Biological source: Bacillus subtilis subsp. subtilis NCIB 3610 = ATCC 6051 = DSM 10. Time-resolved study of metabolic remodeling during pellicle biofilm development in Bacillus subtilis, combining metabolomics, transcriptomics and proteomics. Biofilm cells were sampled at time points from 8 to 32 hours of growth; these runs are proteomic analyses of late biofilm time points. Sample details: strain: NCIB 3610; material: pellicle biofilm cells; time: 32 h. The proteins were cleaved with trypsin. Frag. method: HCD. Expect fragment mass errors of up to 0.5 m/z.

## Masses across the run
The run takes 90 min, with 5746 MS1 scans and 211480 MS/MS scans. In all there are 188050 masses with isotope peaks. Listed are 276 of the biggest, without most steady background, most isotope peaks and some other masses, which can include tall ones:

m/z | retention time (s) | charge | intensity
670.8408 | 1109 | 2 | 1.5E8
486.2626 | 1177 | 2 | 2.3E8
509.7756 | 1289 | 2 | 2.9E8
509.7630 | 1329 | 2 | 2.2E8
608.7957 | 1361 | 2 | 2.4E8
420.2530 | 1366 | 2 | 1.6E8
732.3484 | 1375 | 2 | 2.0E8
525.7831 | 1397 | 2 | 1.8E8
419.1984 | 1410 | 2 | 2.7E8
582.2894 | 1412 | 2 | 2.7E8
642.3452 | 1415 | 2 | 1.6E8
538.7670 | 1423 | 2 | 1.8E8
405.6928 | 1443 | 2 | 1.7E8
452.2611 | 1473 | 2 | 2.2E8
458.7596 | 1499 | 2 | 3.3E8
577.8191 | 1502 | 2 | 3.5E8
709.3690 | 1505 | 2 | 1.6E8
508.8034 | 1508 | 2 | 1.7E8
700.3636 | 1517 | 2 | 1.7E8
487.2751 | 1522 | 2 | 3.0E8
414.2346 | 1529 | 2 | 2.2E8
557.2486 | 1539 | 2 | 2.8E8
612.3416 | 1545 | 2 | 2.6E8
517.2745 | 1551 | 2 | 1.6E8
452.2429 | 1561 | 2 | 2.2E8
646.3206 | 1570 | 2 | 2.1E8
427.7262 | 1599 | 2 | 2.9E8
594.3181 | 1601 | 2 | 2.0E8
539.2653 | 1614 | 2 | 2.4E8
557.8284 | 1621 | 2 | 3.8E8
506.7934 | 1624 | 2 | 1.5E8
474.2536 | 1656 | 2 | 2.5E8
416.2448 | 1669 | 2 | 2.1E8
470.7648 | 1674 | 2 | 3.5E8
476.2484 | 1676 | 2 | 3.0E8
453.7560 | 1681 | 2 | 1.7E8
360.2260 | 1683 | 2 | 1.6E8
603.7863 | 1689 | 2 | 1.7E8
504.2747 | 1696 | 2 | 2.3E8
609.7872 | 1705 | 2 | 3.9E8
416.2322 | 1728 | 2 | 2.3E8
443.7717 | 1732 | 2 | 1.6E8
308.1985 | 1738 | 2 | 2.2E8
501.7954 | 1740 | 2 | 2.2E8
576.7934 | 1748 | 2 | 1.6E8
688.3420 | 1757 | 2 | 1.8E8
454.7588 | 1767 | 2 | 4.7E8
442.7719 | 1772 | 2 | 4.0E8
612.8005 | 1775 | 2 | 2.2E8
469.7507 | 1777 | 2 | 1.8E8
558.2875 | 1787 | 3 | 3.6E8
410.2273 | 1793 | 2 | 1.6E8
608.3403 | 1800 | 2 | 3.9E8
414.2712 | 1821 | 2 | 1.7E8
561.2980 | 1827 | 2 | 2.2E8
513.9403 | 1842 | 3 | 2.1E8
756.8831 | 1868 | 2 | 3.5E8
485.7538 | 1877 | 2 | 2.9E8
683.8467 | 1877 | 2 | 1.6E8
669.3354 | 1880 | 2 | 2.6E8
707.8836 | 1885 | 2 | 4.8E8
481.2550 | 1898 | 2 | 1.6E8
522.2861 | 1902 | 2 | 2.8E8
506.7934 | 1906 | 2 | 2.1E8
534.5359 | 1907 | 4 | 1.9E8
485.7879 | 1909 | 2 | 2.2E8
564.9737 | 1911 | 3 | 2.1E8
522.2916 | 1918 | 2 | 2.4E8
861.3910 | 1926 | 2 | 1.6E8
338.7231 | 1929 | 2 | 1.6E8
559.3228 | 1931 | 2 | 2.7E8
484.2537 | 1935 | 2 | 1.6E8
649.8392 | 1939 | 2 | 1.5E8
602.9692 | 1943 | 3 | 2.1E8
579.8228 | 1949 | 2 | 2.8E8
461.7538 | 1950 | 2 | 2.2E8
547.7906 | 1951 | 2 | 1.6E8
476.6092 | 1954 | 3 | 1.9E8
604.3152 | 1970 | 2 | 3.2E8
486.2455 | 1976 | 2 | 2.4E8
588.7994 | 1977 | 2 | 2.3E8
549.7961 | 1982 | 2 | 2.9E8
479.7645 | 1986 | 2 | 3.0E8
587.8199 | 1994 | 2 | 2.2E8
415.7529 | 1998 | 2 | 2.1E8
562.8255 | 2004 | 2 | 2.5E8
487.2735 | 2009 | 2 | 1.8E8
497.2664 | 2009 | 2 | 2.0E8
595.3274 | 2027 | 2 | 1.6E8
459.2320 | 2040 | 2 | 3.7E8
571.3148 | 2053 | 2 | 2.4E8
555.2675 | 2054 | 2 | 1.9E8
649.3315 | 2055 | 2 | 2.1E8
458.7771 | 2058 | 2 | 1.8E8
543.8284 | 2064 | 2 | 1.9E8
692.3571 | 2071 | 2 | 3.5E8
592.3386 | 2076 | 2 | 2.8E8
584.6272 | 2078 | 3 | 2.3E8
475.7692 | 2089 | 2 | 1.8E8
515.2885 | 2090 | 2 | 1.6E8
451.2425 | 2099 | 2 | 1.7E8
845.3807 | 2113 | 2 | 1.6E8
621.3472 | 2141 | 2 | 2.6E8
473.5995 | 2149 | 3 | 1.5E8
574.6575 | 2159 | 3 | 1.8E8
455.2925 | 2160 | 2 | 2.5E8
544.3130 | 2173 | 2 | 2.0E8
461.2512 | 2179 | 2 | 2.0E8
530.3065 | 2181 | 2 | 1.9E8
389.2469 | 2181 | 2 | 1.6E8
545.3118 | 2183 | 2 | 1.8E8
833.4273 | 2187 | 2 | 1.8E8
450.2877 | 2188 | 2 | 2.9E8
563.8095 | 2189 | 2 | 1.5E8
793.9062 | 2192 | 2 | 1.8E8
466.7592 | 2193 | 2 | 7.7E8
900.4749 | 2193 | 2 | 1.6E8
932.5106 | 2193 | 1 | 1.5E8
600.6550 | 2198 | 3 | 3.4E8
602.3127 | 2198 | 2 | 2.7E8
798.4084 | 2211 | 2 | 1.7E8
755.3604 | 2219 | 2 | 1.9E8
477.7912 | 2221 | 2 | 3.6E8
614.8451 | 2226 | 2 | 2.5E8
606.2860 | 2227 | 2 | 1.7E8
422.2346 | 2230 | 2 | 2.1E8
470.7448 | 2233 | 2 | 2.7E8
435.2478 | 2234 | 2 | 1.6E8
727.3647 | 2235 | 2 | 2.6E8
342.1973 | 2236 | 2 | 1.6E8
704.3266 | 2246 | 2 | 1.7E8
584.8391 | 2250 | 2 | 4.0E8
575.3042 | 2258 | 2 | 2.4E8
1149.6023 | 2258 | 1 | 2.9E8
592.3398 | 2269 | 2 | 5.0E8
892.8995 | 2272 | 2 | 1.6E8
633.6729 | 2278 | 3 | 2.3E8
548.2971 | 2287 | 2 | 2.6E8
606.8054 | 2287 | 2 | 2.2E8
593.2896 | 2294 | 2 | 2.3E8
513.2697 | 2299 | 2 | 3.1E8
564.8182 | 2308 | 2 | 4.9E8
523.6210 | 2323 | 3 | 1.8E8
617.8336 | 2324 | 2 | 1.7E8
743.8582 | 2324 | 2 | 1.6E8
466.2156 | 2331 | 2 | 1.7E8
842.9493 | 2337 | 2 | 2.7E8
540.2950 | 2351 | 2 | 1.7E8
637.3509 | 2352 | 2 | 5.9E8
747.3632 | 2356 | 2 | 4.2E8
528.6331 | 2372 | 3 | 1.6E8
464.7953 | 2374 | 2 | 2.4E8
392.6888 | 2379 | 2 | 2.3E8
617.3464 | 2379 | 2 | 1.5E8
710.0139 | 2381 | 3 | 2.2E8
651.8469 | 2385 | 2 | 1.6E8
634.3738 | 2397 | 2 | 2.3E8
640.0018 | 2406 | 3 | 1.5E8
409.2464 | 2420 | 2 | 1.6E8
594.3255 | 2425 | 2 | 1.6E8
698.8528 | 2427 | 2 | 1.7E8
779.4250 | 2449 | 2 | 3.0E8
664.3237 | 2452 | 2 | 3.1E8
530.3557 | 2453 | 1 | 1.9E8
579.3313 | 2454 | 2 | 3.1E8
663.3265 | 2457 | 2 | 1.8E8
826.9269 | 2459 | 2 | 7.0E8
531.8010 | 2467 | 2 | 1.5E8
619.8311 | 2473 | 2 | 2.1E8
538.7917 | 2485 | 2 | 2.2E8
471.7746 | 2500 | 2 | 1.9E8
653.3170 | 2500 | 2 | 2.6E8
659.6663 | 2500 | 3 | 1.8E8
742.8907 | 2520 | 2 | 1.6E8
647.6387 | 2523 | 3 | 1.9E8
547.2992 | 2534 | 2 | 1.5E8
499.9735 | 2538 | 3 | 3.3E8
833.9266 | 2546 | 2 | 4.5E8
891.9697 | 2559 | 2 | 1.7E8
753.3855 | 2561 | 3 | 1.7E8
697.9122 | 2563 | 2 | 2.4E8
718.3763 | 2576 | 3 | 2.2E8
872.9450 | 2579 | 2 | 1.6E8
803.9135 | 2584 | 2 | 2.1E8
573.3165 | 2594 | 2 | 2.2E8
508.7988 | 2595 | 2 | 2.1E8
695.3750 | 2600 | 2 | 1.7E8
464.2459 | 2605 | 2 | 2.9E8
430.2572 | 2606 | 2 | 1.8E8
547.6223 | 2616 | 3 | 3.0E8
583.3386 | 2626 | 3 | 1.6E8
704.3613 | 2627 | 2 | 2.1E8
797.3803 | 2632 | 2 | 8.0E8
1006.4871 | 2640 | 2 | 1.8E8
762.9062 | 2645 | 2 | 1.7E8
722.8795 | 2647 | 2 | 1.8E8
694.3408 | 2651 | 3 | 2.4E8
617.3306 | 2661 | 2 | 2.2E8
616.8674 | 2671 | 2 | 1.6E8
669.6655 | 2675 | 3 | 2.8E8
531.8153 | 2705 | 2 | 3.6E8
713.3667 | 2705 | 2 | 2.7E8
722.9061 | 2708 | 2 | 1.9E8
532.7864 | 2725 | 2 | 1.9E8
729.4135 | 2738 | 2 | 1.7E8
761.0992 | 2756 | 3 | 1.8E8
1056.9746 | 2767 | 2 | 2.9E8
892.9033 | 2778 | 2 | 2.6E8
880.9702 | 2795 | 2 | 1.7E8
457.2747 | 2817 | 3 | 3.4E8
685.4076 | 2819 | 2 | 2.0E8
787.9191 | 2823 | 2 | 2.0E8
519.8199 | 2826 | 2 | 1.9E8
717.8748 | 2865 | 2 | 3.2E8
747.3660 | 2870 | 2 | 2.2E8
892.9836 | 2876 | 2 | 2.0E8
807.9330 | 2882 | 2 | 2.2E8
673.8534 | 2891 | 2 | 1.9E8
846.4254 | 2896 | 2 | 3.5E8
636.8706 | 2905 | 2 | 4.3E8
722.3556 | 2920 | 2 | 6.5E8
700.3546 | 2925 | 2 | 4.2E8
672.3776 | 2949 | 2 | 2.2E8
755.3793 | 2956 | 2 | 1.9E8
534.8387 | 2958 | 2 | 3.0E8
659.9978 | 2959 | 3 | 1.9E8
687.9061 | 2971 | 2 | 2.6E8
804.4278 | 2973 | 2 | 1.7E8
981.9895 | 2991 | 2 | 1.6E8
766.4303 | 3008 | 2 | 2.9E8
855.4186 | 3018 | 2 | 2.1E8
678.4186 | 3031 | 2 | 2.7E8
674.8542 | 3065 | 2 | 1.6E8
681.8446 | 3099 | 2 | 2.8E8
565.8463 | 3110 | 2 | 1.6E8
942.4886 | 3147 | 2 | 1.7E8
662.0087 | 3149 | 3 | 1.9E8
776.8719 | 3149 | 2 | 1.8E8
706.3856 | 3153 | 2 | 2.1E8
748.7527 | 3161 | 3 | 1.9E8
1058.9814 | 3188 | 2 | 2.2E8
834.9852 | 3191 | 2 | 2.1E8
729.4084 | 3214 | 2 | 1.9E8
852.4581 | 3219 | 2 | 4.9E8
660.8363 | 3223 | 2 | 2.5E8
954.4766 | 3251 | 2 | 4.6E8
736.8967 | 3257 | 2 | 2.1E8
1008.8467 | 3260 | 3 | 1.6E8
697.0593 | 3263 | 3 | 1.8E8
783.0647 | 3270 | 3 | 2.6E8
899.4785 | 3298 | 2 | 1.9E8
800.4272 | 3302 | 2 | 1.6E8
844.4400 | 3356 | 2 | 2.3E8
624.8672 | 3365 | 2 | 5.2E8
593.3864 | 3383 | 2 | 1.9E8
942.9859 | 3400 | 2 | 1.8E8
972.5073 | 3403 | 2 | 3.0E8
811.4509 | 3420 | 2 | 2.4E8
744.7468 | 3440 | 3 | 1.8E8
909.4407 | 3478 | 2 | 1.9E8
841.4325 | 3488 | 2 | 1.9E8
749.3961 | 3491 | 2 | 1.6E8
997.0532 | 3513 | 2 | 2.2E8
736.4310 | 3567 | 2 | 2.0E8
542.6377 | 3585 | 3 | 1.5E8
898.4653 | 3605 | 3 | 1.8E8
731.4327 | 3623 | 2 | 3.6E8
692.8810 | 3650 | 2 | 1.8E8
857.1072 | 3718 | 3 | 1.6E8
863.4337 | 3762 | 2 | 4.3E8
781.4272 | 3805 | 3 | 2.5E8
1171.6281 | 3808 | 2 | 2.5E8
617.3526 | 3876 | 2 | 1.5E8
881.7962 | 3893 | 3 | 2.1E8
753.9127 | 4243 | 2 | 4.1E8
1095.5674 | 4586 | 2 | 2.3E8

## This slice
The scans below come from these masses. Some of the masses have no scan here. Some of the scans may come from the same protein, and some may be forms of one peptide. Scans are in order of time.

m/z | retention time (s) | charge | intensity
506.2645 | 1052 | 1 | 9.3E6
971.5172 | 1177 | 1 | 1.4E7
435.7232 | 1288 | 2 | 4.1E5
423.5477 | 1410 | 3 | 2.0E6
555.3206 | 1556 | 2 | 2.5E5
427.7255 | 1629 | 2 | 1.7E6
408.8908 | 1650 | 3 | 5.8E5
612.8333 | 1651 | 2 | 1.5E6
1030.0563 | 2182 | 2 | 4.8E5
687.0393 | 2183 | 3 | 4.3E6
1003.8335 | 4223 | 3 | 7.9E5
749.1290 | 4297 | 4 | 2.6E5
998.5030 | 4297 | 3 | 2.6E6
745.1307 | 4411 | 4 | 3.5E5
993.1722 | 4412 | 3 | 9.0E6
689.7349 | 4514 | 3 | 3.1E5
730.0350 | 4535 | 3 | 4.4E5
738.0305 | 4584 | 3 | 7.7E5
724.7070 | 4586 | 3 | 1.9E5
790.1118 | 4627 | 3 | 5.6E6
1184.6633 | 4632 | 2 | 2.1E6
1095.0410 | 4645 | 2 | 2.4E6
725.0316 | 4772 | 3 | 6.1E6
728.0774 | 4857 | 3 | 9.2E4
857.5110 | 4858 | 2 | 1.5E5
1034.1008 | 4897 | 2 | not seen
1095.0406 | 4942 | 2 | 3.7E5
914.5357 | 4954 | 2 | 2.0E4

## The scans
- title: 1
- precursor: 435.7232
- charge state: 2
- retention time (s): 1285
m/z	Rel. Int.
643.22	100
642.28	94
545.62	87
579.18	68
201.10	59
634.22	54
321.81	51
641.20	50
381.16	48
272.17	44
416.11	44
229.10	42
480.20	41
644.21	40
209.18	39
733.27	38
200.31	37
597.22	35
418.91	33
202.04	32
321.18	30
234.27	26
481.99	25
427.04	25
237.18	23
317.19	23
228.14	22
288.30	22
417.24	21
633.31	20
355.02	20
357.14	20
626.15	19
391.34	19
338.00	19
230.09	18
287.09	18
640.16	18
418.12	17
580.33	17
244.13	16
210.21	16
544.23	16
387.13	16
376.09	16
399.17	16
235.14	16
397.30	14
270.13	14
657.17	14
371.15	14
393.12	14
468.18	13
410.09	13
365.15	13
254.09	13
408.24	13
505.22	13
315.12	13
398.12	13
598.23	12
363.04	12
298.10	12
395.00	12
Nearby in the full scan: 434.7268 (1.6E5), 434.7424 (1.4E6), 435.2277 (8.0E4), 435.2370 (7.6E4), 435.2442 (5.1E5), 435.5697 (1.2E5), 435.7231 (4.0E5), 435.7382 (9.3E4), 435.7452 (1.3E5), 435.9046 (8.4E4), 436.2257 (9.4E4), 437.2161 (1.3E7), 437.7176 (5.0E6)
Top hit: NIYVM[Oxidation]SK, probability 0.90
From: Glutamine synthetase (glnA, P12425)
Interpreted peaks:
  228.14 b2
  234.27 y2
  363.04 a3 or y3-H2O
  381.16 y3
  391.34 b3
  480.20 y4
  643.22 y5
  644.21 y5 13C

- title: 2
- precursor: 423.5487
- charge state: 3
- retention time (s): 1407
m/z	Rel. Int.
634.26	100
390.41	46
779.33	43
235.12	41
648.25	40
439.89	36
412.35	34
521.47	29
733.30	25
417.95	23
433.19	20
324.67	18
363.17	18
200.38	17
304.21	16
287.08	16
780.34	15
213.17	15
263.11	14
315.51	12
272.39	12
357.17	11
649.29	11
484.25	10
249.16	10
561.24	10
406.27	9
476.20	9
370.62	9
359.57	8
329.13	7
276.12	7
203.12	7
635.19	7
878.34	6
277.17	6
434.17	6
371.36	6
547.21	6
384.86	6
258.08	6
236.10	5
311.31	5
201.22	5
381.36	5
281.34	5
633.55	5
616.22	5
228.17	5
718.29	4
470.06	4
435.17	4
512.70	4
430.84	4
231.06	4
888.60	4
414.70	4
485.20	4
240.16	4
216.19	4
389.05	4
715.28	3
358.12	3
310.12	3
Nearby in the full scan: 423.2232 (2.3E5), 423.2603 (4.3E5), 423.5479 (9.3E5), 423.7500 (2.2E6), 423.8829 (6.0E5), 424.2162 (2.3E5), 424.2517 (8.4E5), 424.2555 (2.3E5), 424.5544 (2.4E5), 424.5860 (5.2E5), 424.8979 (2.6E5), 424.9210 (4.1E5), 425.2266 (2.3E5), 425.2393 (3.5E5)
Against scan 1, this peptide measures about 398.19 Da heavier. Recurring here: scan 1's b2. Shifted by that mass: that scan's y3 to 779.33 (y6 here), y4 to 878.34 (y7 here).
Top hit: NIYVMSKEER, probability 0.99
From: Glutamine synthetase (glnA, P12425)
Interpreted peaks:
  228.17 b2
  287.08 y2-NH3
  304.21 y2
  311.31 b5++
  324.67 y5++
  363.17 a3
  390.41 y6++
  433.19 y3
  434.17 y3 13C
  439.89 y7++
  521.47 y8++
  561.24 y4
  648.25 y5
  649.29 y5 13C
  779.33 y6
  780.34 y6 13C
  878.34 y7

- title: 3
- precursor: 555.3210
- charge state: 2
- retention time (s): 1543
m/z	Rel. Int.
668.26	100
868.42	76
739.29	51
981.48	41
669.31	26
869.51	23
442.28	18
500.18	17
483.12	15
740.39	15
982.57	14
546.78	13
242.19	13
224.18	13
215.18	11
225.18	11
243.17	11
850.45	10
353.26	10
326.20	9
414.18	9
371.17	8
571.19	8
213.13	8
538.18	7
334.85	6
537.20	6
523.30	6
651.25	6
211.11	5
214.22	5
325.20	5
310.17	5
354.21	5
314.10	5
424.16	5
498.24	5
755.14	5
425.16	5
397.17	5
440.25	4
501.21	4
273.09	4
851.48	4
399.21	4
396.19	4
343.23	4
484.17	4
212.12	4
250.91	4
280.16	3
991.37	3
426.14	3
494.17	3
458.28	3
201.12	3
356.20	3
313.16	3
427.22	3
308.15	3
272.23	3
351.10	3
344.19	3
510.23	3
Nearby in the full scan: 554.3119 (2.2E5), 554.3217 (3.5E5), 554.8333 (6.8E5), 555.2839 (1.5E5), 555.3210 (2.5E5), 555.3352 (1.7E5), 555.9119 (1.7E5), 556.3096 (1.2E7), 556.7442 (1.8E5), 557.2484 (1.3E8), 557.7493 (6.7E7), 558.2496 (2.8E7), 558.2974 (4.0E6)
Top hit: KLEAPAPIDR, probability 0.99
From: Glutamine synthetase (glnA, P12425)
Interpreted peaks:
  224.18 b2-H2O
  242.19 b2
  273.09 y2-NH3
  343.23 a3
  353.26 b3-H2O
  371.17 b3
  414.18 a4
  424.16 b4-H2O
  442.28 b4
  483.12 y4-NH3
  484.17 y4-NH3 13C
  500.18 y4
  501.21 y4 13C
  571.19 y5
  651.25 y6-NH3
  668.26 y6
  669.31 y6 13C
  739.29 y7
  740.39 y7 13C
  850.45 y8-H2O
  851.48 y8-H2O 13C
  868.42 y8
  869.51 y8 13C
  981.48 y9
  982.57 y9 13C

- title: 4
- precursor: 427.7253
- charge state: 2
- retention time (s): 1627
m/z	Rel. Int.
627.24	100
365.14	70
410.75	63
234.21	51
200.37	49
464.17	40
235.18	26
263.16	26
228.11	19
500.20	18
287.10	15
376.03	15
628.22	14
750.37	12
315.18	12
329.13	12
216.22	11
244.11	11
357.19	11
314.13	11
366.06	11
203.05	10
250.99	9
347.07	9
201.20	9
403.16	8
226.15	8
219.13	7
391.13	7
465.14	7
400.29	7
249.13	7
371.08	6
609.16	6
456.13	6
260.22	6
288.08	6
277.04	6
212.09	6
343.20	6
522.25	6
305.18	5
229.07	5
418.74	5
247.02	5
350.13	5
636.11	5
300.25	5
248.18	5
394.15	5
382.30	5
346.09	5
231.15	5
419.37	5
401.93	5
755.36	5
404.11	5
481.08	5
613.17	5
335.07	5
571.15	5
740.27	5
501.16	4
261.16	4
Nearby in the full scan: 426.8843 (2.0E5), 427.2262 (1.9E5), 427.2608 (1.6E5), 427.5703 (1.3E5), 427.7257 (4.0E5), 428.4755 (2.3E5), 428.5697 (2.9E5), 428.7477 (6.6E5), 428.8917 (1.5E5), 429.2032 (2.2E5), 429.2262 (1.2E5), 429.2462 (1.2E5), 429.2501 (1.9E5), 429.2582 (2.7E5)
Against scan 1, the neutral mass is about 16.00 Da lighter. Shared peaks include that scan's b2, b3 and y2. Shifted by that mass: that scan's y3 to 365.14, y4 to 464.17, y5 to 627.24.
Top hit: NIYVMSK, probability 0.99
From: Glutamine synthetase (glnA, P12425)
Interpreted peaks:
  228.11 b2
  234.21 y2
  314.13 y5++
  347.07 y3-H2O
  365.14 y3
  366.06 y3 13C
  391.13 b3
  464.17 y4
  465.14 y4 13C
  627.24 y5
  628.22 y5 13C
  740.27 y6

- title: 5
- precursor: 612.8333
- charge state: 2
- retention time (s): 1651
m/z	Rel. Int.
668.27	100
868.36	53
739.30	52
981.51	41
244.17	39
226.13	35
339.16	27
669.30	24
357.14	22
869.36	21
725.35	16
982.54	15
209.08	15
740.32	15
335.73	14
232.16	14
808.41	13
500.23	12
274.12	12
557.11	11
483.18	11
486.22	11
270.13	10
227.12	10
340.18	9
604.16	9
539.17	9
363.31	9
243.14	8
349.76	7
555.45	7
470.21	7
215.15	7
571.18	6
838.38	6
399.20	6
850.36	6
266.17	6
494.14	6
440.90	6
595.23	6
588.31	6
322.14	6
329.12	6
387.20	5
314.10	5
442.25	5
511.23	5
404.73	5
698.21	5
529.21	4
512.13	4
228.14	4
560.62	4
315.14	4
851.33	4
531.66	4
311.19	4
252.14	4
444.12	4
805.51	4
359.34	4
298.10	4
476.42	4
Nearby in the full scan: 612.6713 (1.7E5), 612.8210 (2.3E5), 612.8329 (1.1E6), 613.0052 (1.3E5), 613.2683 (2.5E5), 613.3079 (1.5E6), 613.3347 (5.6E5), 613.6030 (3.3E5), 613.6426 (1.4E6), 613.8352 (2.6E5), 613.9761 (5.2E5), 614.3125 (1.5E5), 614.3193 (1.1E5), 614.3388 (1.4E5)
Relative to scan 3, this peptide measures about 115.02 Da heavier. Recurring here: that scan's y4, y5, y6, y7, y8 and y9. Shifted by that mass: that scan's b2 to 357.14 (b3 here), b3 to 486.22 (b4 here), b4 to 557.11 (b5 here).
Top hit: N[Deamidated]KLEAPAPIDR, probability 0.95
From: Glutamine synthetase (glnA, P12425)
Interpreted peaks:
  226.13 b2-H2O
  244.17 b2
  329.12 a3
  339.16 b3-H2O
  357.14 b3
  363.31 b7++
  483.18 y4-NH3
  486.22 b4
  500.23 y4
  529.21 a5
  539.17 b5-H2O
  555.45 y10++
  557.11 b5
  571.18 y5
  668.27 y6
  669.30 y6 13C
  725.35 b7
  739.30 y7
  740.32 y7 13C
  850.36 y8-H2O
  868.36 y8
  869.36 y8 13C
  981.51 y9
  982.54 y9 13C

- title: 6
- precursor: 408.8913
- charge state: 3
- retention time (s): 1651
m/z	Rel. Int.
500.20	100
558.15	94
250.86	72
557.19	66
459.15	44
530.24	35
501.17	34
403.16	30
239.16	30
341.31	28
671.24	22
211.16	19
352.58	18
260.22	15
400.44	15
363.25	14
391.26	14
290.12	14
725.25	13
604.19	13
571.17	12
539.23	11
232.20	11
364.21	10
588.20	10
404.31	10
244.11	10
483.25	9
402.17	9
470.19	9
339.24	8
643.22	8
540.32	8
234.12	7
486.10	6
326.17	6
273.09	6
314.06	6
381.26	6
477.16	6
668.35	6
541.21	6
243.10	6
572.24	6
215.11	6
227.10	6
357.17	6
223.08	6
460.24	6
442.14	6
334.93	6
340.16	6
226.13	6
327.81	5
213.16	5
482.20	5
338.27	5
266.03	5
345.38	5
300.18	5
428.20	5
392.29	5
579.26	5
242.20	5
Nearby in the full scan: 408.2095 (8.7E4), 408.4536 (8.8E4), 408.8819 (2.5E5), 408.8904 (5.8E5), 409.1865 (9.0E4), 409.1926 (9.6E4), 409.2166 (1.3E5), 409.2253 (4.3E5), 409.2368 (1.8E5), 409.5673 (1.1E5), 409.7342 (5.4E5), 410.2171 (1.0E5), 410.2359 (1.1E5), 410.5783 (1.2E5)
The same neutral mass as scan 5, at another charge and at about the same time. Recurring here: scan 5's b3, b4, b5, b7, b7++, y4, y5 and y6.
Top hit: N[Deamidated]KLEAPAPIDR, probability 0.95
From: Glutamine synthetase (glnA, P12425)
Interpreted peaks:
  244.11 b2
  250.86 y4++
  290.12 y2
  357.17 b3
  363.25 b7++
  403.16 y3
  404.31 y3 13C
  459.15 b9-H2O++
  486.10 b4
  500.20 y4
  501.17 y4 13C
  539.23 b5-H2O
  557.19 b5
  571.17 y5
  572.24 y5 13C
  668.35 y6
  725.25 b7

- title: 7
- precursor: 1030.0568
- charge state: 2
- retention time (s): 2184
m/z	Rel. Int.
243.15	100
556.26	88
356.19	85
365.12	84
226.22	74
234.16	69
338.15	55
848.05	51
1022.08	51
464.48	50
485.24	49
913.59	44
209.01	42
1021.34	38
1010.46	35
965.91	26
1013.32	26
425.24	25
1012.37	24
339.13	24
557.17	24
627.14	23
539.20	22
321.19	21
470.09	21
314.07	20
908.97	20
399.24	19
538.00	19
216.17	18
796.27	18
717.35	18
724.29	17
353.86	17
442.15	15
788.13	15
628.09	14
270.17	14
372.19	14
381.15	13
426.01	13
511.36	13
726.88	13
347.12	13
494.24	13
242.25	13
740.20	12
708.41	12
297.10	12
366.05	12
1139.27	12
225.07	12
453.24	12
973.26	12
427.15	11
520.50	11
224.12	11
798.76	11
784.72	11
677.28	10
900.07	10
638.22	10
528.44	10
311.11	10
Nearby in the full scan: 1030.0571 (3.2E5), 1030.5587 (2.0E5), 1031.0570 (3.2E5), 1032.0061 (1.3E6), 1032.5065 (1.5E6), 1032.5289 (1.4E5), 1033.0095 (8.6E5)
Compared with scan 4, this peptide measures about 1204.66 Da heavier. The peaks in common include that scan's y2, y3 and y5.
Top hit: NKLEAPAPIDRNIYVMSK, probability 0.99
From: Glutamine synthetase (glnA, P12425)
Interpreted peaks:
  225.07 b2-H2O
  234.16 y2
  243.15 b2
  338.15 b3-H2O
  347.12 y3-H2O
  356.19 b3
  365.12 y3
  366.05 y3 13C
  485.24 b4
  539.20 b5-NH3
  556.26 b5
  557.17 b5 13C
  627.14 y5
  724.29 b7
  788.13 y14++
  848.05 b15++
  908.97 y16++
  913.59 b16++
  973.26 y17++
  1010.46 y8
  1021.34 precursor-H2O++

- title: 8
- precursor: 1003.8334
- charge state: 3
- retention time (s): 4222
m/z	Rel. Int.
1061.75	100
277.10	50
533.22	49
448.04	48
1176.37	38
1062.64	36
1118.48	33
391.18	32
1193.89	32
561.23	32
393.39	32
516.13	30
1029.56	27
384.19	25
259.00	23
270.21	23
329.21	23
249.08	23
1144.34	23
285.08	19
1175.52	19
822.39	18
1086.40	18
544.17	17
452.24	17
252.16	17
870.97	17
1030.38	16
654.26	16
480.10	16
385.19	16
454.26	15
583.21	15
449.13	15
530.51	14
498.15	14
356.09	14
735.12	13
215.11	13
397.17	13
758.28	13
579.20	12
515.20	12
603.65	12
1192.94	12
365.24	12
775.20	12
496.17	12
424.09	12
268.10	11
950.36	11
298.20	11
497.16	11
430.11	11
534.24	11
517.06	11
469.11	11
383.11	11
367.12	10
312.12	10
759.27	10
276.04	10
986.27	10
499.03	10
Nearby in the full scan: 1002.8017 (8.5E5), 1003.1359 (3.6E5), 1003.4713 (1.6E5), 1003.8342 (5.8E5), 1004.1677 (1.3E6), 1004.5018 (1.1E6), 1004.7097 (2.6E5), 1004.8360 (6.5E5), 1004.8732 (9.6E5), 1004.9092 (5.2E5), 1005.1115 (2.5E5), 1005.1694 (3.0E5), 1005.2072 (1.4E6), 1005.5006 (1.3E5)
Top hit: M[Oxidation]ENGIVDLPATLAEALEEFKSNEVM[Oxidation]VK, probability 0.90
From: Glutamine synthetase (glnA, P12425)
Interpreted peaks:
  249.08 a2
  277.10 b2
  391.18 b3
  393.39 y3
  430.11 b4-H2O
  448.04 b4
  449.13 b4 13C
  533.22 a5
  544.17 b5-NH3
  561.23 b5
  758.28 b7-NH3
  822.39 y7
  950.36 y8
  1061.75 y19++
  1118.48 y20++
  1175.52 y21++

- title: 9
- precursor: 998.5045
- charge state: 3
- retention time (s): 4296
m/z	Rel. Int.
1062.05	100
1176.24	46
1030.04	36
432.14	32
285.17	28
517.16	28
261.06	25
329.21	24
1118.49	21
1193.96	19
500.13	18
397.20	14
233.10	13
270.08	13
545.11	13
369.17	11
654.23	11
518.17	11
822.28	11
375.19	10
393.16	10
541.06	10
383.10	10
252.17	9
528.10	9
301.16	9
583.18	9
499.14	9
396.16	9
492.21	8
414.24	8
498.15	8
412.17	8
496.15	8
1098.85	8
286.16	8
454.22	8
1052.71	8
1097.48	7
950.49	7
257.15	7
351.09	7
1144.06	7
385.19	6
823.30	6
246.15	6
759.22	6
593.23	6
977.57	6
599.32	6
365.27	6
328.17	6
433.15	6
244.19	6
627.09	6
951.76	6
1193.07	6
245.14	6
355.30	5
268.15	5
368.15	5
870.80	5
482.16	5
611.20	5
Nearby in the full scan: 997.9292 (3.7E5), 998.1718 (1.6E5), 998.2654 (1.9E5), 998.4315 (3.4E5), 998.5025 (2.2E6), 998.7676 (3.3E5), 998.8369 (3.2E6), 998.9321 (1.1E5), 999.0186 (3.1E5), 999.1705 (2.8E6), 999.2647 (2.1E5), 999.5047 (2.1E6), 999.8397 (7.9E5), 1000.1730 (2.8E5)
Relative to scan 8, this peptide measures about 15.99 Da lighter. The peaks in common include scan 8's y3, y7, y8 and y20++. Moved by the same mass: scan 8's b2 to 261.06, b4 to 432.14, b5 to 545.11.
Top hit: MENGIVDLPATLAEALEEFKSNEVM[Oxidation]VK, probability 0.99
From: Glutamine synthetase (glnA, P12425)
Interpreted peaks:
  233.10 a2
  246.15 y2
  261.06 b2
  368.15 y6++
  375.19 b3 or y3-H2O
  393.16 y3
  414.24 b4-H2O
  432.14 b4
  433.15 b4 13C
  492.21 y4
  517.16 a5
  528.10 b5-NH3
  545.11 b5
  654.23 b13-H2O++
  759.22 b7
  822.28 y7
  823.30 y7 13C
  950.49 y8
  977.57 y17++
  1097.48 y9
  1118.49 y20++

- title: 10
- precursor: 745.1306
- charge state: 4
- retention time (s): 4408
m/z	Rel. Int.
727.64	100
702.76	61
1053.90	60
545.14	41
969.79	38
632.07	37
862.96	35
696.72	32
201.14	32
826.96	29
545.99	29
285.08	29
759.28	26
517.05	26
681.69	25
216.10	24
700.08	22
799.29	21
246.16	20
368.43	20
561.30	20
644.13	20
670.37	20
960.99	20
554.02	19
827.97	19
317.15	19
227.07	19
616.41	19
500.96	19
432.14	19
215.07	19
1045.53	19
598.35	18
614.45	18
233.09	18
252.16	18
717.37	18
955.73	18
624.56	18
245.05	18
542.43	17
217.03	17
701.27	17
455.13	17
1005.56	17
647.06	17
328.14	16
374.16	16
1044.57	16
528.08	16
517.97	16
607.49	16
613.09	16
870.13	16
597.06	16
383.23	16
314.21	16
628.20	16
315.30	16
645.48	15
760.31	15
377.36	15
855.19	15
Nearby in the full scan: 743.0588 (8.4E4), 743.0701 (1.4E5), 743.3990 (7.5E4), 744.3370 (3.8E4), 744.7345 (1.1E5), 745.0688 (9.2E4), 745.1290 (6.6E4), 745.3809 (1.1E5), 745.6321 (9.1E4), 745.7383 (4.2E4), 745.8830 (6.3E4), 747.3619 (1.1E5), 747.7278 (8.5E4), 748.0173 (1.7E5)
Relative to scan 9, the neutral mass is about 16.00 Da lighter. The peaks in common include that scan's b4, b5, b7 and y2. Shifted by that mass, divided by the ion's charge: scan 9's y3 to 377.36, y17++ to 969.79.
Top hit: MENGIVDLPATLAEALEEFKSNEVMVK, probability 0.90
From: Glutamine synthetase (glnA, P12425)
Interpreted peaks:
  233.09 a2
  246.16 y2
  377.36 y3
  432.14 b4
  545.14 b5
  644.13 b6
  670.37 y11++ or y18+++
  702.76 y19+++
  727.64 b14++
  759.28 b7
  760.31 b7 13C
  826.96 y14++
  969.79 y17++
  1053.90 y19++

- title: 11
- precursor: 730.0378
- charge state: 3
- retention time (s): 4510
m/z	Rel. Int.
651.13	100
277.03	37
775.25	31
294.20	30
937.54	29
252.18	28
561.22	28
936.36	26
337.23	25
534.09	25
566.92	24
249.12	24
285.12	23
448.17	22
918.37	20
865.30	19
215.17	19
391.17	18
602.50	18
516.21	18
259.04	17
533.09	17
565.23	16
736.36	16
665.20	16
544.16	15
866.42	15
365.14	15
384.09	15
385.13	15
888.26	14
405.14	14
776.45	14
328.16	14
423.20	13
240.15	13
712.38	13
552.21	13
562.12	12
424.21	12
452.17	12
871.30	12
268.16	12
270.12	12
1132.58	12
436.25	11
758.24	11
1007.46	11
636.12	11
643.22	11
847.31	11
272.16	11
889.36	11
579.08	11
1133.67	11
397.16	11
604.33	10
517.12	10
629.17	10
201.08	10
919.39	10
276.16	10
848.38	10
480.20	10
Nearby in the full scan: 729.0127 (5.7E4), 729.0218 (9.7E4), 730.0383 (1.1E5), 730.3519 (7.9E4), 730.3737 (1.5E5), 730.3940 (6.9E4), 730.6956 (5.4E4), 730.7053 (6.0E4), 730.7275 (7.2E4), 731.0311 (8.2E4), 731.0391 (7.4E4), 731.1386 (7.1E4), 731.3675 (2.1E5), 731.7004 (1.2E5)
Top hit: none found

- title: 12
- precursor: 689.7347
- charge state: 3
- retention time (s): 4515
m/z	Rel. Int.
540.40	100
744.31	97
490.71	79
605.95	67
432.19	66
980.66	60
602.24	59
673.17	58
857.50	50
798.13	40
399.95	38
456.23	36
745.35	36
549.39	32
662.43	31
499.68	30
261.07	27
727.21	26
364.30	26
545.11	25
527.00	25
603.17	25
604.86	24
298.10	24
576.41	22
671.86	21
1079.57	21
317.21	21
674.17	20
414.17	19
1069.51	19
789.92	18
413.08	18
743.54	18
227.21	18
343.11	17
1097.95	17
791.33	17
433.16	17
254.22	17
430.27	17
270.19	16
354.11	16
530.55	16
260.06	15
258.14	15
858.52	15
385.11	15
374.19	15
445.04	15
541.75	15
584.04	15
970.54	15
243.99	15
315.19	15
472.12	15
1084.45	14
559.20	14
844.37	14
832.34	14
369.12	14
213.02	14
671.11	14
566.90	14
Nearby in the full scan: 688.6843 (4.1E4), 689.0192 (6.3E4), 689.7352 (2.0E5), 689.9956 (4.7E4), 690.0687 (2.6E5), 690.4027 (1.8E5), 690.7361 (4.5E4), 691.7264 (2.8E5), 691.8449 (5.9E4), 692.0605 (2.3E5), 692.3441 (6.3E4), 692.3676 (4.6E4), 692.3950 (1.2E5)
Top hit: PAANPYLALSVLLAAGLDGIK, probability 0.99
From: Glutamine synthetase (glnA, P12425)
Interpreted peaks:
  260.06 y2
  317.21 y3
  354.11 b4
  414.17 y4-H2O
  432.19 y4
  433.16 y4 13C
  490.71 b10-H2O++
  499.68 b10++
  540.40 b11-H2O++
  545.11 y5
  549.39 b11++
  602.24 y6
  603.17 y6 13C
  605.95 b12++
  662.43 b13++
  671.11 y14++
  673.17 y7
  674.17 y7 13C
  744.31 y8
  745.35 y8 13C
  798.13 b8
  857.50 y9 or y17++
  970.54 y10
  1069.51 y11

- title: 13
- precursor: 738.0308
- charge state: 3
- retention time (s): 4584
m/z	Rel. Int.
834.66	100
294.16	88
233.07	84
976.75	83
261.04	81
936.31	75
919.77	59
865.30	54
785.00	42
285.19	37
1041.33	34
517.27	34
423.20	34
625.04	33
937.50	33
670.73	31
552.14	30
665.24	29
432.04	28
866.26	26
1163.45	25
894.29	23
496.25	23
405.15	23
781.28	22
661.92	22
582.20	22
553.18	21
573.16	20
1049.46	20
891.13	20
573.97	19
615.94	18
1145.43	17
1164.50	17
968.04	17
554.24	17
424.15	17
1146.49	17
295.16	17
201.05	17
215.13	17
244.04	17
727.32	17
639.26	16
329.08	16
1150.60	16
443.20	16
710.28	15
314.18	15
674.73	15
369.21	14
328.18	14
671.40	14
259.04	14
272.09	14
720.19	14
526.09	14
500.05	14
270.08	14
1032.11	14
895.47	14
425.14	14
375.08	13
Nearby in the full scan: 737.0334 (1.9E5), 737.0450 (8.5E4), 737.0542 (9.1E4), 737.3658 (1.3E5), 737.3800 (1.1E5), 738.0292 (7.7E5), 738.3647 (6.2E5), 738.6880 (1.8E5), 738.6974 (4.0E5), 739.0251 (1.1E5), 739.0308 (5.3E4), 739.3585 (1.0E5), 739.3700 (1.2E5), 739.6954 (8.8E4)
Top hit: MENGIVDLPATLAEALEEFK, carrying a sodium ion in place of a proton (+21.982 Da) at an undetermined site, probability 0.90
From: Glutamine synthetase (glnA, P12425)
Interpreted peaks:
  233.07 a2
  261.04 b2
  294.16 y2
  375.08 b3
  405.15 y3-H2O
  423.20 y3
  432.04 b4
  552.14 y4
  573.16 b11-H2O++
  582.20 b11++
  639.26 b12++
  665.24 y5
  674.73 b13++
  781.28 b7
  785.00 y14++
  834.66 y15++
  865.30 y7
  866.26 y7 13C
  891.13 y16++
  894.29 b8
  919.77 y17++
  936.31 y8
  937.50 y8 13C
  976.75 y18++
  1032.11 y19-H2O++
  1041.33 y19++
  1049.46 y9
  1145.43 b11-H2O
  1150.60 y10
  1163.45 b11
  1164.50 b11 13C

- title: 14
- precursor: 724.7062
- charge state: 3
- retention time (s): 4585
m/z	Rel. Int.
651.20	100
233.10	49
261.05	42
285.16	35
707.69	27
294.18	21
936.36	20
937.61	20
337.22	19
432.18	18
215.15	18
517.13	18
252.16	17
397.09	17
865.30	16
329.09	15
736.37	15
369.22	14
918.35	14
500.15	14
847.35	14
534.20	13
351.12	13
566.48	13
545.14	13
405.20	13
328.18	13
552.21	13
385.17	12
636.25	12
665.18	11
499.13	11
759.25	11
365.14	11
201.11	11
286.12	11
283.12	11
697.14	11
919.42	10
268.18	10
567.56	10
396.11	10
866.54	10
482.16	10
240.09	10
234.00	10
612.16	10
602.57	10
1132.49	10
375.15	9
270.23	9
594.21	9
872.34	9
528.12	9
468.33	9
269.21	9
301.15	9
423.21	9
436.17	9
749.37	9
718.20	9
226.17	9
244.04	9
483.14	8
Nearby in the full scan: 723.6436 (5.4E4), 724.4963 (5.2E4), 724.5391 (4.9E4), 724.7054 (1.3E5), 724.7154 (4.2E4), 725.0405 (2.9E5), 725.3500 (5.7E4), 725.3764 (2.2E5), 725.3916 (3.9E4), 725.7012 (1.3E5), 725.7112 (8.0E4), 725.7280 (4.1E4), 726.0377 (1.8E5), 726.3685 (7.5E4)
Compared with scan 13, the neutral mass is about 39.97 Da lighter. Recurring here: that scan's b3, b4, y2, y3, y4, y5, y7 and y8.
Top hit: MENGIVDLPAT[Dehydrated]LAEALEEFK, probability 0.85
From: Glutamine synthetase (glnA, P12425)
Interpreted peaks:
  233.10 a2
  261.05 b2
  294.18 y2
  375.15 b3
  405.20 y3-H2O
  423.21 y3
  432.18 b4
  534.20 y4-H2O
  545.14 b5
  552.21 y4
  602.57 y11++
  651.20 y12++
  665.18 y5
  707.69 y13++
  736.37 y6
  759.25 b7
  847.35 y7-H2O
  865.30 y7
  872.34 b8
  936.36 y8
  1132.49 y10

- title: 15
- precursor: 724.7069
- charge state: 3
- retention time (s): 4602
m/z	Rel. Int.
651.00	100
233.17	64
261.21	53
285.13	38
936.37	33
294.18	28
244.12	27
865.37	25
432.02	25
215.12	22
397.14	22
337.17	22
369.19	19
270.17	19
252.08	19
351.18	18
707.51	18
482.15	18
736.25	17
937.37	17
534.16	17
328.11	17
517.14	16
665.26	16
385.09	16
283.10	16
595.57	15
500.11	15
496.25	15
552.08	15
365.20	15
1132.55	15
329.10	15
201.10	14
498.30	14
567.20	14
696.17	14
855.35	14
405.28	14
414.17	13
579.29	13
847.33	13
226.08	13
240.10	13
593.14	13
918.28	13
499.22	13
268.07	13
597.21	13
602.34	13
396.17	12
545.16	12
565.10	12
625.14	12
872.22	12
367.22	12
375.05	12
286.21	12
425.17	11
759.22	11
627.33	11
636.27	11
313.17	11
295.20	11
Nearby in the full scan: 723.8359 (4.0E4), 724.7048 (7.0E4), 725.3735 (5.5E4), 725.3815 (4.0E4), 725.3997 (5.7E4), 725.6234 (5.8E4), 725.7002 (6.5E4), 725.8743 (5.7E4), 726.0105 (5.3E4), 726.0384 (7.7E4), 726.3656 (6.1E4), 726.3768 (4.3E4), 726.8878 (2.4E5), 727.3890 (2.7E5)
Top hit: unassigned

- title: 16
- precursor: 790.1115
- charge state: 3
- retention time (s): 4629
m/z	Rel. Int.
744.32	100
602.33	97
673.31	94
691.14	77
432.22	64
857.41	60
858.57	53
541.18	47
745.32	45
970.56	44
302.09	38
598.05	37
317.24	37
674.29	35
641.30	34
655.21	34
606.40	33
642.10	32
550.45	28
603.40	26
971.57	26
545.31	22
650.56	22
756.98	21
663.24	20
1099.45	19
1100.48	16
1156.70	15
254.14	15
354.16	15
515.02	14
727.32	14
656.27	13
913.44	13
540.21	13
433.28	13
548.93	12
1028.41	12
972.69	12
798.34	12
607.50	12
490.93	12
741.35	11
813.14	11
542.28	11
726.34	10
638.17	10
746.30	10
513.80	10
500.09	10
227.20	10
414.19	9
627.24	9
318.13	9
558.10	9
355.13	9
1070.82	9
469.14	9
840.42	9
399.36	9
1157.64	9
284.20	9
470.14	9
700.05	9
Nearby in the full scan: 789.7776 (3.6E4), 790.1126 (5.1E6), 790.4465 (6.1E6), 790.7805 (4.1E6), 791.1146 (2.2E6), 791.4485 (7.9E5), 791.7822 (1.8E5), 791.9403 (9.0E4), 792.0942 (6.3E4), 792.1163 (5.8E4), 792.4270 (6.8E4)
Compared with scan 12, the neutral mass is about 301.13 Da heavier. The peaks in common include scan 12's y3, y4, y5, y6, y7, y8 and y10. Shifted by that mass, divided by the ion's charge: that scan's b4 to 655.21 (b7 here), b8 to 1099.45 (b11 here), b10++ to 650.56 (b13++ here), b11++ to 700.05 (b14++ here), b13++ to 813.14 (b16++ here).
Top hit: SVDPAANPYLALSVLLAAGLDGIK, probability 0.99
From: Glutamine synthetase (glnA, P12425)
Interpreted peaks:
  302.09 b3
  317.24 y3
  414.19 y4-H2O
  432.22 y4
  433.28 y4 13C
  541.18 b6
  542.28 b6 13C
  545.31 y5
  598.05 b12-H2O++
  602.33 y6
  603.40 y6 13C
  627.24 a7
  641.30 b13-H2O++
  650.56 b13++
  655.21 b7
  656.27 b7 13C
  673.31 y7
  674.29 y7 13C
  700.05 b14++
  726.34 y8-H2O
  727.32 y8-NH3 or y15++
  744.32 y8
  745.32 y8 13C
  813.14 b16++
  840.42 y9-NH3
  857.41 y9 or y17++
  970.56 y10
  971.57 y10 13C
  1028.41 b10
  1099.45 b11
  1100.48 b11 13C
  1156.70 y12
  1157.64 y12 13C

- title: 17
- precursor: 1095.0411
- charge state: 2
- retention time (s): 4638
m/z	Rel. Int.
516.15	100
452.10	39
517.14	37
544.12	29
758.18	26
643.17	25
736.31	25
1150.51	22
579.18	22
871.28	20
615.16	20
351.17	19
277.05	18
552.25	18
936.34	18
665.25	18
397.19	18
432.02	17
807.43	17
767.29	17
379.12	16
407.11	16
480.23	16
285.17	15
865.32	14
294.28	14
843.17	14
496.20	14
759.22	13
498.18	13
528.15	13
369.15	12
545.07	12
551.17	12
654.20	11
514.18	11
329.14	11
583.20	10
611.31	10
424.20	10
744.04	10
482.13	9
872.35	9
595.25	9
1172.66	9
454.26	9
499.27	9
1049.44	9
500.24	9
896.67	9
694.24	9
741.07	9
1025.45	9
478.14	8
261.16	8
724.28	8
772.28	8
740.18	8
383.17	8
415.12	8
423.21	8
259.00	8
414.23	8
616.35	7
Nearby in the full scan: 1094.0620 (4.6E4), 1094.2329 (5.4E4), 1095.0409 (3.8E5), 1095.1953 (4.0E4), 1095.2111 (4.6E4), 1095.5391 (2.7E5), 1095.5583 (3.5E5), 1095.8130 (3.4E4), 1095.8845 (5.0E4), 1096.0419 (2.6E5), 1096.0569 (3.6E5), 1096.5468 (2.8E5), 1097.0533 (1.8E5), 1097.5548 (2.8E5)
Compared with scan 14, this peptide measures about 16.97 Da heavier. Shared peaks include that scan's y3, y4, y5, y6, y7 and y8. Moved by the same mass, divided by the ion's charge: that scan's y11++ to 611.31.
Top hit: M[Oxidation]EN[Ammonia-loss]GIVDLPATLAEALEEFK, probability 0.70
From: Glutamine synthetase (glnA, P12425), if the peptide is right
Interpreted peaks:
  259.00 b2-H2O
  277.05 b2 or y2-NH3
  423.21 y3
  516.15 a5
  544.12 b5
  545.07 b5 13C
  552.25 y4
  611.31 y11++
  615.16 a6
  643.17 b6
  665.25 y5
  736.31 y6
  740.18 b7-H2O
  758.18 b7
  759.22 b7 13C
  865.32 y7
  871.28 b8
  872.35 b8 13C
  936.34 y8
  1049.44 y9
  1150.51 y10

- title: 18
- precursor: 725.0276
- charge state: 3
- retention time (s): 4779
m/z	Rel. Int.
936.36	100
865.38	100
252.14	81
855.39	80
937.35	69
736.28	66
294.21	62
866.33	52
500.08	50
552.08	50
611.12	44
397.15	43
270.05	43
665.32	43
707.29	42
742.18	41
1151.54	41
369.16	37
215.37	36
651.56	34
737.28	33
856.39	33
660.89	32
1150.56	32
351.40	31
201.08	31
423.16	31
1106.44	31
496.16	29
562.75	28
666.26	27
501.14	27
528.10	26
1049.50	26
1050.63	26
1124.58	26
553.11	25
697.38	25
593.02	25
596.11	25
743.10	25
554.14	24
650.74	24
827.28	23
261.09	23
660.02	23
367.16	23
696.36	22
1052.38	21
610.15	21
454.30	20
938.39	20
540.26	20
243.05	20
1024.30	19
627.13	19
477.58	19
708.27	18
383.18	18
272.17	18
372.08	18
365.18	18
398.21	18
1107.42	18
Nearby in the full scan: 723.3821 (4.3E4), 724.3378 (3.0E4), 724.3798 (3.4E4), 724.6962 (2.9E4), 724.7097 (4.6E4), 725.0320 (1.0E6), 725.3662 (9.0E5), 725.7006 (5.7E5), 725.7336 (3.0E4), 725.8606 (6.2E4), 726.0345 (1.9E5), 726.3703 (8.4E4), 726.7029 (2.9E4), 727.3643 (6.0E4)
Compared with scan 14, this peptide measures about 0.96 Da heavier. The peaks in common include that scan's b2, y2, y3, y4, y5, y6, y7 and y8.
Top hit: MEN[Ammonia-loss]GIVDLPATLAEALEEFK, probability 0.70
From: Glutamine synthetase (glnA, P12425), if the peptide is right
Interpreted peaks:
  243.05 b2-H2O
  261.09 b2
  294.21 y2
  423.16 y3
  528.10 b5
  552.08 y4
  562.75 b11++
  610.15 b6-NH3 or b12-H2O++
  611.12 y11++
  627.13 b6
  660.02 y12++
  665.32 y5
  736.28 y6
  737.28 y6 13C
  742.18 b7
  743.10 b7 13C
  855.39 b8
  856.39 b8 13C
  865.38 y7
  866.33 y7 13C
  936.36 y8
  937.35 y8 13C
  1049.50 y9
  1124.58 b11
  1150.56 y10

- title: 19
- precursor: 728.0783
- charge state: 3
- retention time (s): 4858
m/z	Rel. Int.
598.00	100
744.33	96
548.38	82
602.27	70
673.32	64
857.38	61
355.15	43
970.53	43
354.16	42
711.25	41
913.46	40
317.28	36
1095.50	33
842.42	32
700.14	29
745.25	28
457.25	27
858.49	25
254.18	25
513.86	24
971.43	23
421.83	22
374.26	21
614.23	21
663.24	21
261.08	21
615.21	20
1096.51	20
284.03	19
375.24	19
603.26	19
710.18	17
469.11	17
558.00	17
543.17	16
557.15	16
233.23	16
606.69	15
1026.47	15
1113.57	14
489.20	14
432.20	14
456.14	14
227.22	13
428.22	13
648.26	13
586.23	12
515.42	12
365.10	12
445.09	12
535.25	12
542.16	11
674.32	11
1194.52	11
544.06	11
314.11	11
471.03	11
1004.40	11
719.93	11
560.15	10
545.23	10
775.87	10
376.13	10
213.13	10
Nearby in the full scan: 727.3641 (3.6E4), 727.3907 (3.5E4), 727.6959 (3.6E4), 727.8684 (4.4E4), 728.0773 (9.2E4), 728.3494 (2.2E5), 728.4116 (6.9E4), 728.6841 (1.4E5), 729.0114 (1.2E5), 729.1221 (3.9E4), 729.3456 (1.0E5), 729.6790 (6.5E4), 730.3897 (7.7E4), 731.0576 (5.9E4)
Against scan 12, the neutral mass is about 115.03 Da heavier. Shared peaks include scan 12's y3, y4, y5, y6, y7, y8 and y10. Moved by the same mass, divided by the ion's charge: that scan's b4 to 469.11 (b5 here), b8 to 913.46 (b9 here), b10++ to 557.15 (b11++ here), b11++ to 606.69 (b12++ here), b12++ to 663.24 (b13++ here).
Top hit: DPAANPYLALSVLLAAGLDGIK, probability 0.99
From: Glutamine synthetase (glnA, P12425)
Interpreted peaks:
  213.13 b2
  284.03 b3
  317.28 y3
  355.15 b4
  432.20 y4
  469.11 b5
  535.25 y11++
  545.23 y5
  548.38 b11-H2O++
  557.15 b11++
  598.00 b12-H2O++
  602.27 y6
  603.26 y6 13C
  606.69 b12++
  663.24 b13++
  673.32 y7
  674.32 y7 13C
  719.93 b14++
  744.33 y8
  745.25 y8 13C
  842.42 b8
  857.38 y9 or y17++
  913.46 b9
  970.53 y10
  971.43 y10 13C
  1026.47 b10
  1095.50 b11-H2O
  1096.51 b11-H2O 13C
  1113.57 b11
  1194.52 b12-H2O

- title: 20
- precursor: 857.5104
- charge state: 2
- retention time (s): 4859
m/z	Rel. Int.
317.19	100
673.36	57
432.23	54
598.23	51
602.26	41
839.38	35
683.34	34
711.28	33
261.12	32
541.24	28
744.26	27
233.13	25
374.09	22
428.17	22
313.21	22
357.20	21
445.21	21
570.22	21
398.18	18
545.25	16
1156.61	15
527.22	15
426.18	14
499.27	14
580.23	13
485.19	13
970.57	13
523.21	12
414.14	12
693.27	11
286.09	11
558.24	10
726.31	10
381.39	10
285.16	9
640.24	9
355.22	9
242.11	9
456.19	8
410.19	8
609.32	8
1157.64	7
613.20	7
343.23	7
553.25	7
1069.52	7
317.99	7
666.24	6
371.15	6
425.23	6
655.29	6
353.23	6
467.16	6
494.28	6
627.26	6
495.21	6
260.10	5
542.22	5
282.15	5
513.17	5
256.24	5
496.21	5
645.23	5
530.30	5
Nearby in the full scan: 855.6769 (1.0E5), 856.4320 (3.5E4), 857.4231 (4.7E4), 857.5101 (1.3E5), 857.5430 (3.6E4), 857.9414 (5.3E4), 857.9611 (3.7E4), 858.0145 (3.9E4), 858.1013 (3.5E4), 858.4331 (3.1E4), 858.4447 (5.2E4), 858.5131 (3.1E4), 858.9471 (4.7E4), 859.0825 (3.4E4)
Compared with scan 12, this peptide measures about 353.18 Da lighter. Shared peaks include scan 12's y2, y3, y4, y5, y6, y7 and y11. Moved by the same mass: scan 12's b8 to 445.21 (b4 here).
Top hit: PYLALSVLLAAGLDGIK, probability 0.99
From: Glutamine synthetase (glnA, P12425)
Interpreted peaks:
  233.13 a2
  242.11 y2-H2O
  260.10 y2
  261.12 b2
  317.19 y3
  374.09 b3
  414.14 y4-H2O
  428.17 b4-NH3
  432.23 y4
  445.21 b4
  527.22 y5-H2O
  530.30 a5
  541.24 b5-NH3
  542.22 b5-NH3 13C
  545.25 y5
  558.24 b5
  602.26 y6
  627.26 b6-H2O
  645.23 b6
  655.29 y7-H2O
  673.36 y7
  726.31 b7-H2O or y8-H2O
  744.26 b7 or y8
  839.38 b8-H2O
  970.57 y10 or b9
  1069.52 y11
  1156.61 y12
  1157.64 y12 13C

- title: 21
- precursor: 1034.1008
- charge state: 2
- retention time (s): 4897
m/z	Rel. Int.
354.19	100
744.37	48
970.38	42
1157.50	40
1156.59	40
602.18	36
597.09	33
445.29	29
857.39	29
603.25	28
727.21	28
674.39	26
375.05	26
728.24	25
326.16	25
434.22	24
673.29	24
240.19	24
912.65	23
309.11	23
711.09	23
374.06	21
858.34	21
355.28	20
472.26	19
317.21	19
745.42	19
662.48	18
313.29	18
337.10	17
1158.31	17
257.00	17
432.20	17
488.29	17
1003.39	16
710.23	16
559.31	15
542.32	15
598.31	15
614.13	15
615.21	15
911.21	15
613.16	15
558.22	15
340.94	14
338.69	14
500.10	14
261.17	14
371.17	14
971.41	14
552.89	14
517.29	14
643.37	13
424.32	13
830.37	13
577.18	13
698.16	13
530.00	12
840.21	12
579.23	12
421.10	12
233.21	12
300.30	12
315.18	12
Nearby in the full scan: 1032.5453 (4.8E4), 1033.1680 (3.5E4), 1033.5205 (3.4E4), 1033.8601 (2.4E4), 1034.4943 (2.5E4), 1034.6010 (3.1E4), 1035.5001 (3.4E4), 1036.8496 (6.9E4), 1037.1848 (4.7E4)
Same neutral mass as scan 12, in a different charge state, but 6 min later. Recurring here: that scan's b4, y3, y4, y6, y7, y8 and y10.
Top hit: PAANPYLALSVLLAAGLDGIK, probability 0.99
From: Glutamine synthetase (glnA, P12425)
Interpreted peaks:
  240.19 b3
  317.21 y3
  326.16 a4
  337.10 b4-NH3
  354.19 b4
  355.28 b4 13C
  432.20 y4
  434.22 b5-NH3
  597.09 b6-NH3
  602.18 y6
  614.13 b6
  673.29 y7
  710.23 b7-NH3
  727.21 b7
  744.37 y8
  745.42 y8 13C
  857.39 y9
  911.21 b9
  970.38 y10
  971.41 y10 13C
  1156.59 y12

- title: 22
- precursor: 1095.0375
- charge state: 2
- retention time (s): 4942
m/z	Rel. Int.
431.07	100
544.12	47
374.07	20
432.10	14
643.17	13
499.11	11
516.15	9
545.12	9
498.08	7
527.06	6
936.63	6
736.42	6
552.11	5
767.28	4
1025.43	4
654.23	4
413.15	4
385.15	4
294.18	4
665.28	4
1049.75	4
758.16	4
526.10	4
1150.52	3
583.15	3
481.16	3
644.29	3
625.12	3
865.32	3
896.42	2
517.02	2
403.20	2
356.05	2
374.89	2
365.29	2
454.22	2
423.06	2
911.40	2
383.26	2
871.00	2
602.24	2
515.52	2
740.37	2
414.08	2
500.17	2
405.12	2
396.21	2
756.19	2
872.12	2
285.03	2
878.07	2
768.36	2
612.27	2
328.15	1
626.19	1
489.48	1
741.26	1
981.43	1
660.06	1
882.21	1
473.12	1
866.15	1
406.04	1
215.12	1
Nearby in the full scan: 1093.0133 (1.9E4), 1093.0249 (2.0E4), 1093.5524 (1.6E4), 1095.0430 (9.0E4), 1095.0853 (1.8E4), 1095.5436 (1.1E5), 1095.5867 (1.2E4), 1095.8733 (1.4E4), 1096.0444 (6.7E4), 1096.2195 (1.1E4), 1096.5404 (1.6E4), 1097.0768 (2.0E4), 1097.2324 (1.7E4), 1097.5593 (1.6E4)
Against scan 14, this peptide measures about 16.96 Da heavier. Recurring here: scan 14's y2, y3, y4, y5, y6, y7 and y8.
Top hit: M[Oxidation]EN[Ammonia-loss]GIVDLPATLAEALEEFK, probability 0.75
From: Glutamine synthetase (glnA, P12425), if the peptide is right
Interpreted peaks:
  294.18 y2
  356.05 b3-H2O
  374.07 b3
  374.89 b3 13C
  403.20 a4
  413.15 b4-H2O
  423.06 y3
  431.07 b4
  432.10 b4 13C
  516.15 a5
  526.10 b5-H2O
  527.06 b5-NH3
  544.12 b5
  545.12 b5 13C
  552.11 y4
  625.12 b6-H2O
  643.17 b6
  644.29 b6 13C
  665.28 y5
  736.42 y6
  758.16 b7
  865.32 y7
  866.15 y7 13C
  936.63 y8
  1150.52 y10

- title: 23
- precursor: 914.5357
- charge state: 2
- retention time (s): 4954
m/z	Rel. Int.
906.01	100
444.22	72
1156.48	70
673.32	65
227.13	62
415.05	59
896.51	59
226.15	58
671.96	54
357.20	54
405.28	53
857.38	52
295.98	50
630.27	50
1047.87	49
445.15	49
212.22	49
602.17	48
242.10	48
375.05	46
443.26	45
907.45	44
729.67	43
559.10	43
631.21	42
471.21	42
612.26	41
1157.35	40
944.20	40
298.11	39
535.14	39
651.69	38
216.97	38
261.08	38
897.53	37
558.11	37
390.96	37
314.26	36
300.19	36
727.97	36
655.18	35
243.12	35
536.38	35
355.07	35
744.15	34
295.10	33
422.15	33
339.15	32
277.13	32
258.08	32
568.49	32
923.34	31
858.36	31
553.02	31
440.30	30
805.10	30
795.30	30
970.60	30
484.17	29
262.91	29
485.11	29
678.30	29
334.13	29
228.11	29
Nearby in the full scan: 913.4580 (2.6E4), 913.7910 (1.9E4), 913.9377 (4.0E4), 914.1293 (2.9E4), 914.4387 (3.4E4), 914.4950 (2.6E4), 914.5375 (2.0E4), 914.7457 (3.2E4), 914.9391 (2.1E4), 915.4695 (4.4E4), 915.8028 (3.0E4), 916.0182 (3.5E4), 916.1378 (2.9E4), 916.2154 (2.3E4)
Against scan 20, the neutral mass is about 114.05 Da heavier. The peaks in common include that scan's y6, y7 and y12. Moved by the same mass: that scan's b2 to 375.05 (b3 here), b4 to 559.10 (b5 here).
Top hit: NPYLALSVLLAAGLDGIK, probability 0.99
From: Glutamine synthetase (glnA, P12425)
Interpreted peaks:
  242.10 y2-H2O
  375.05 b3
  559.10 b5
  602.17 y6
  673.32 y7
  744.15 y8
  857.38 y9
  970.60 y10
  1156.48 y12
  1157.35 y12 13C

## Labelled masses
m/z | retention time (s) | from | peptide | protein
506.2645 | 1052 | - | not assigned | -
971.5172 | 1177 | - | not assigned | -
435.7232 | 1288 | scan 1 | NIYVM[Oxidation]SK | glnA
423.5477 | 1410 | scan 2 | NIYVMSKEER | glnA
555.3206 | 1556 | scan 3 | KLEAPAPIDR | glnA
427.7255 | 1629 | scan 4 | NIYVMSK | glnA
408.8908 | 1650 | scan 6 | N[Deamidated]KLEAPAPIDR | glnA
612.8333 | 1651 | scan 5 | N[Deamidated]KLEAPAPIDR | glnA
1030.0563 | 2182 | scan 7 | NKLEAPAPIDRNIYVMSK | glnA
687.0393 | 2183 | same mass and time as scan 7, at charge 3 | NKLEAPAPIDRNIYVMSK | glnA
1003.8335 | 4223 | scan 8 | M[Oxidation]ENGIVDLPATLAEALEEFKSNEVM[Oxidation]VK | glnA
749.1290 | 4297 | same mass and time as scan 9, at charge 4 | MENGIVDLPATLAEALEEFKSNEVM[Oxidation]VK | glnA
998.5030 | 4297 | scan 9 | MENGIVDLPATLAEALEEFKSNEVM[Oxidation]VK | glnA
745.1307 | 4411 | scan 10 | MENGIVDLPATLAEALEEFKSNEVMVK | glnA
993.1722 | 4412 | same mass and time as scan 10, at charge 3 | MENGIVDLPATLAEALEEFKSNEVMVK | glnA
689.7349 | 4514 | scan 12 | PAANPYLALSVLLAAGLDGIK | glnA
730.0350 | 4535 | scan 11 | not assigned | -
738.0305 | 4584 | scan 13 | MENGIVDLPATLAEALEEFK + a sodium ion in place of a proton (+21.982 Da) (site open) | glnA
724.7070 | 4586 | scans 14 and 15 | MENGIVDLPAT[Dehydrated]LAEALEEFK | glnA
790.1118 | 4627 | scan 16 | SVDPAANPYLALSVLLAAGLDGIK | glnA
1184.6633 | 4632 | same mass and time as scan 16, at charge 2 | SVDPAANPYLALSVLLAAGLDGIK | glnA
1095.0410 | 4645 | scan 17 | M[Oxidation]EN[Ammonia-loss]GIVDLPATLAEALEEFK (uncertain) | glnA, if the peptide is right
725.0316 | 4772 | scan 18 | MEN[Ammonia-loss]GIVDLPATLAEALEEFK (uncertain) | glnA, if the peptide is right
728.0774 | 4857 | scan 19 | DPAANPYLALSVLLAAGLDGIK | glnA
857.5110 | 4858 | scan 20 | PYLALSVLLAAGLDGIK | glnA
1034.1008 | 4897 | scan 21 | PAANPYLALSVLLAAGLDGIK | glnA
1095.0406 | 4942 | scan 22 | M[Oxidation]EN[Ammonia-loss]GIVDLPATLAEALEEFK (uncertain) | glnA, if the peptide is right
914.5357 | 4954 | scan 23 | NPYLALSVLLAAGLDGIK | glnA

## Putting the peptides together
- Scans 1, 2, 3, 4, 5, 6, 7, 8, 9, 10, 12, 13, 14, 16, 19, 20, 21 and 23: 12 peptides of Glutamine synthetase (glnA, P12425). These scans cover residues 336-407 of its 444 residues. Scans 17, 18 and 22 may belong here too.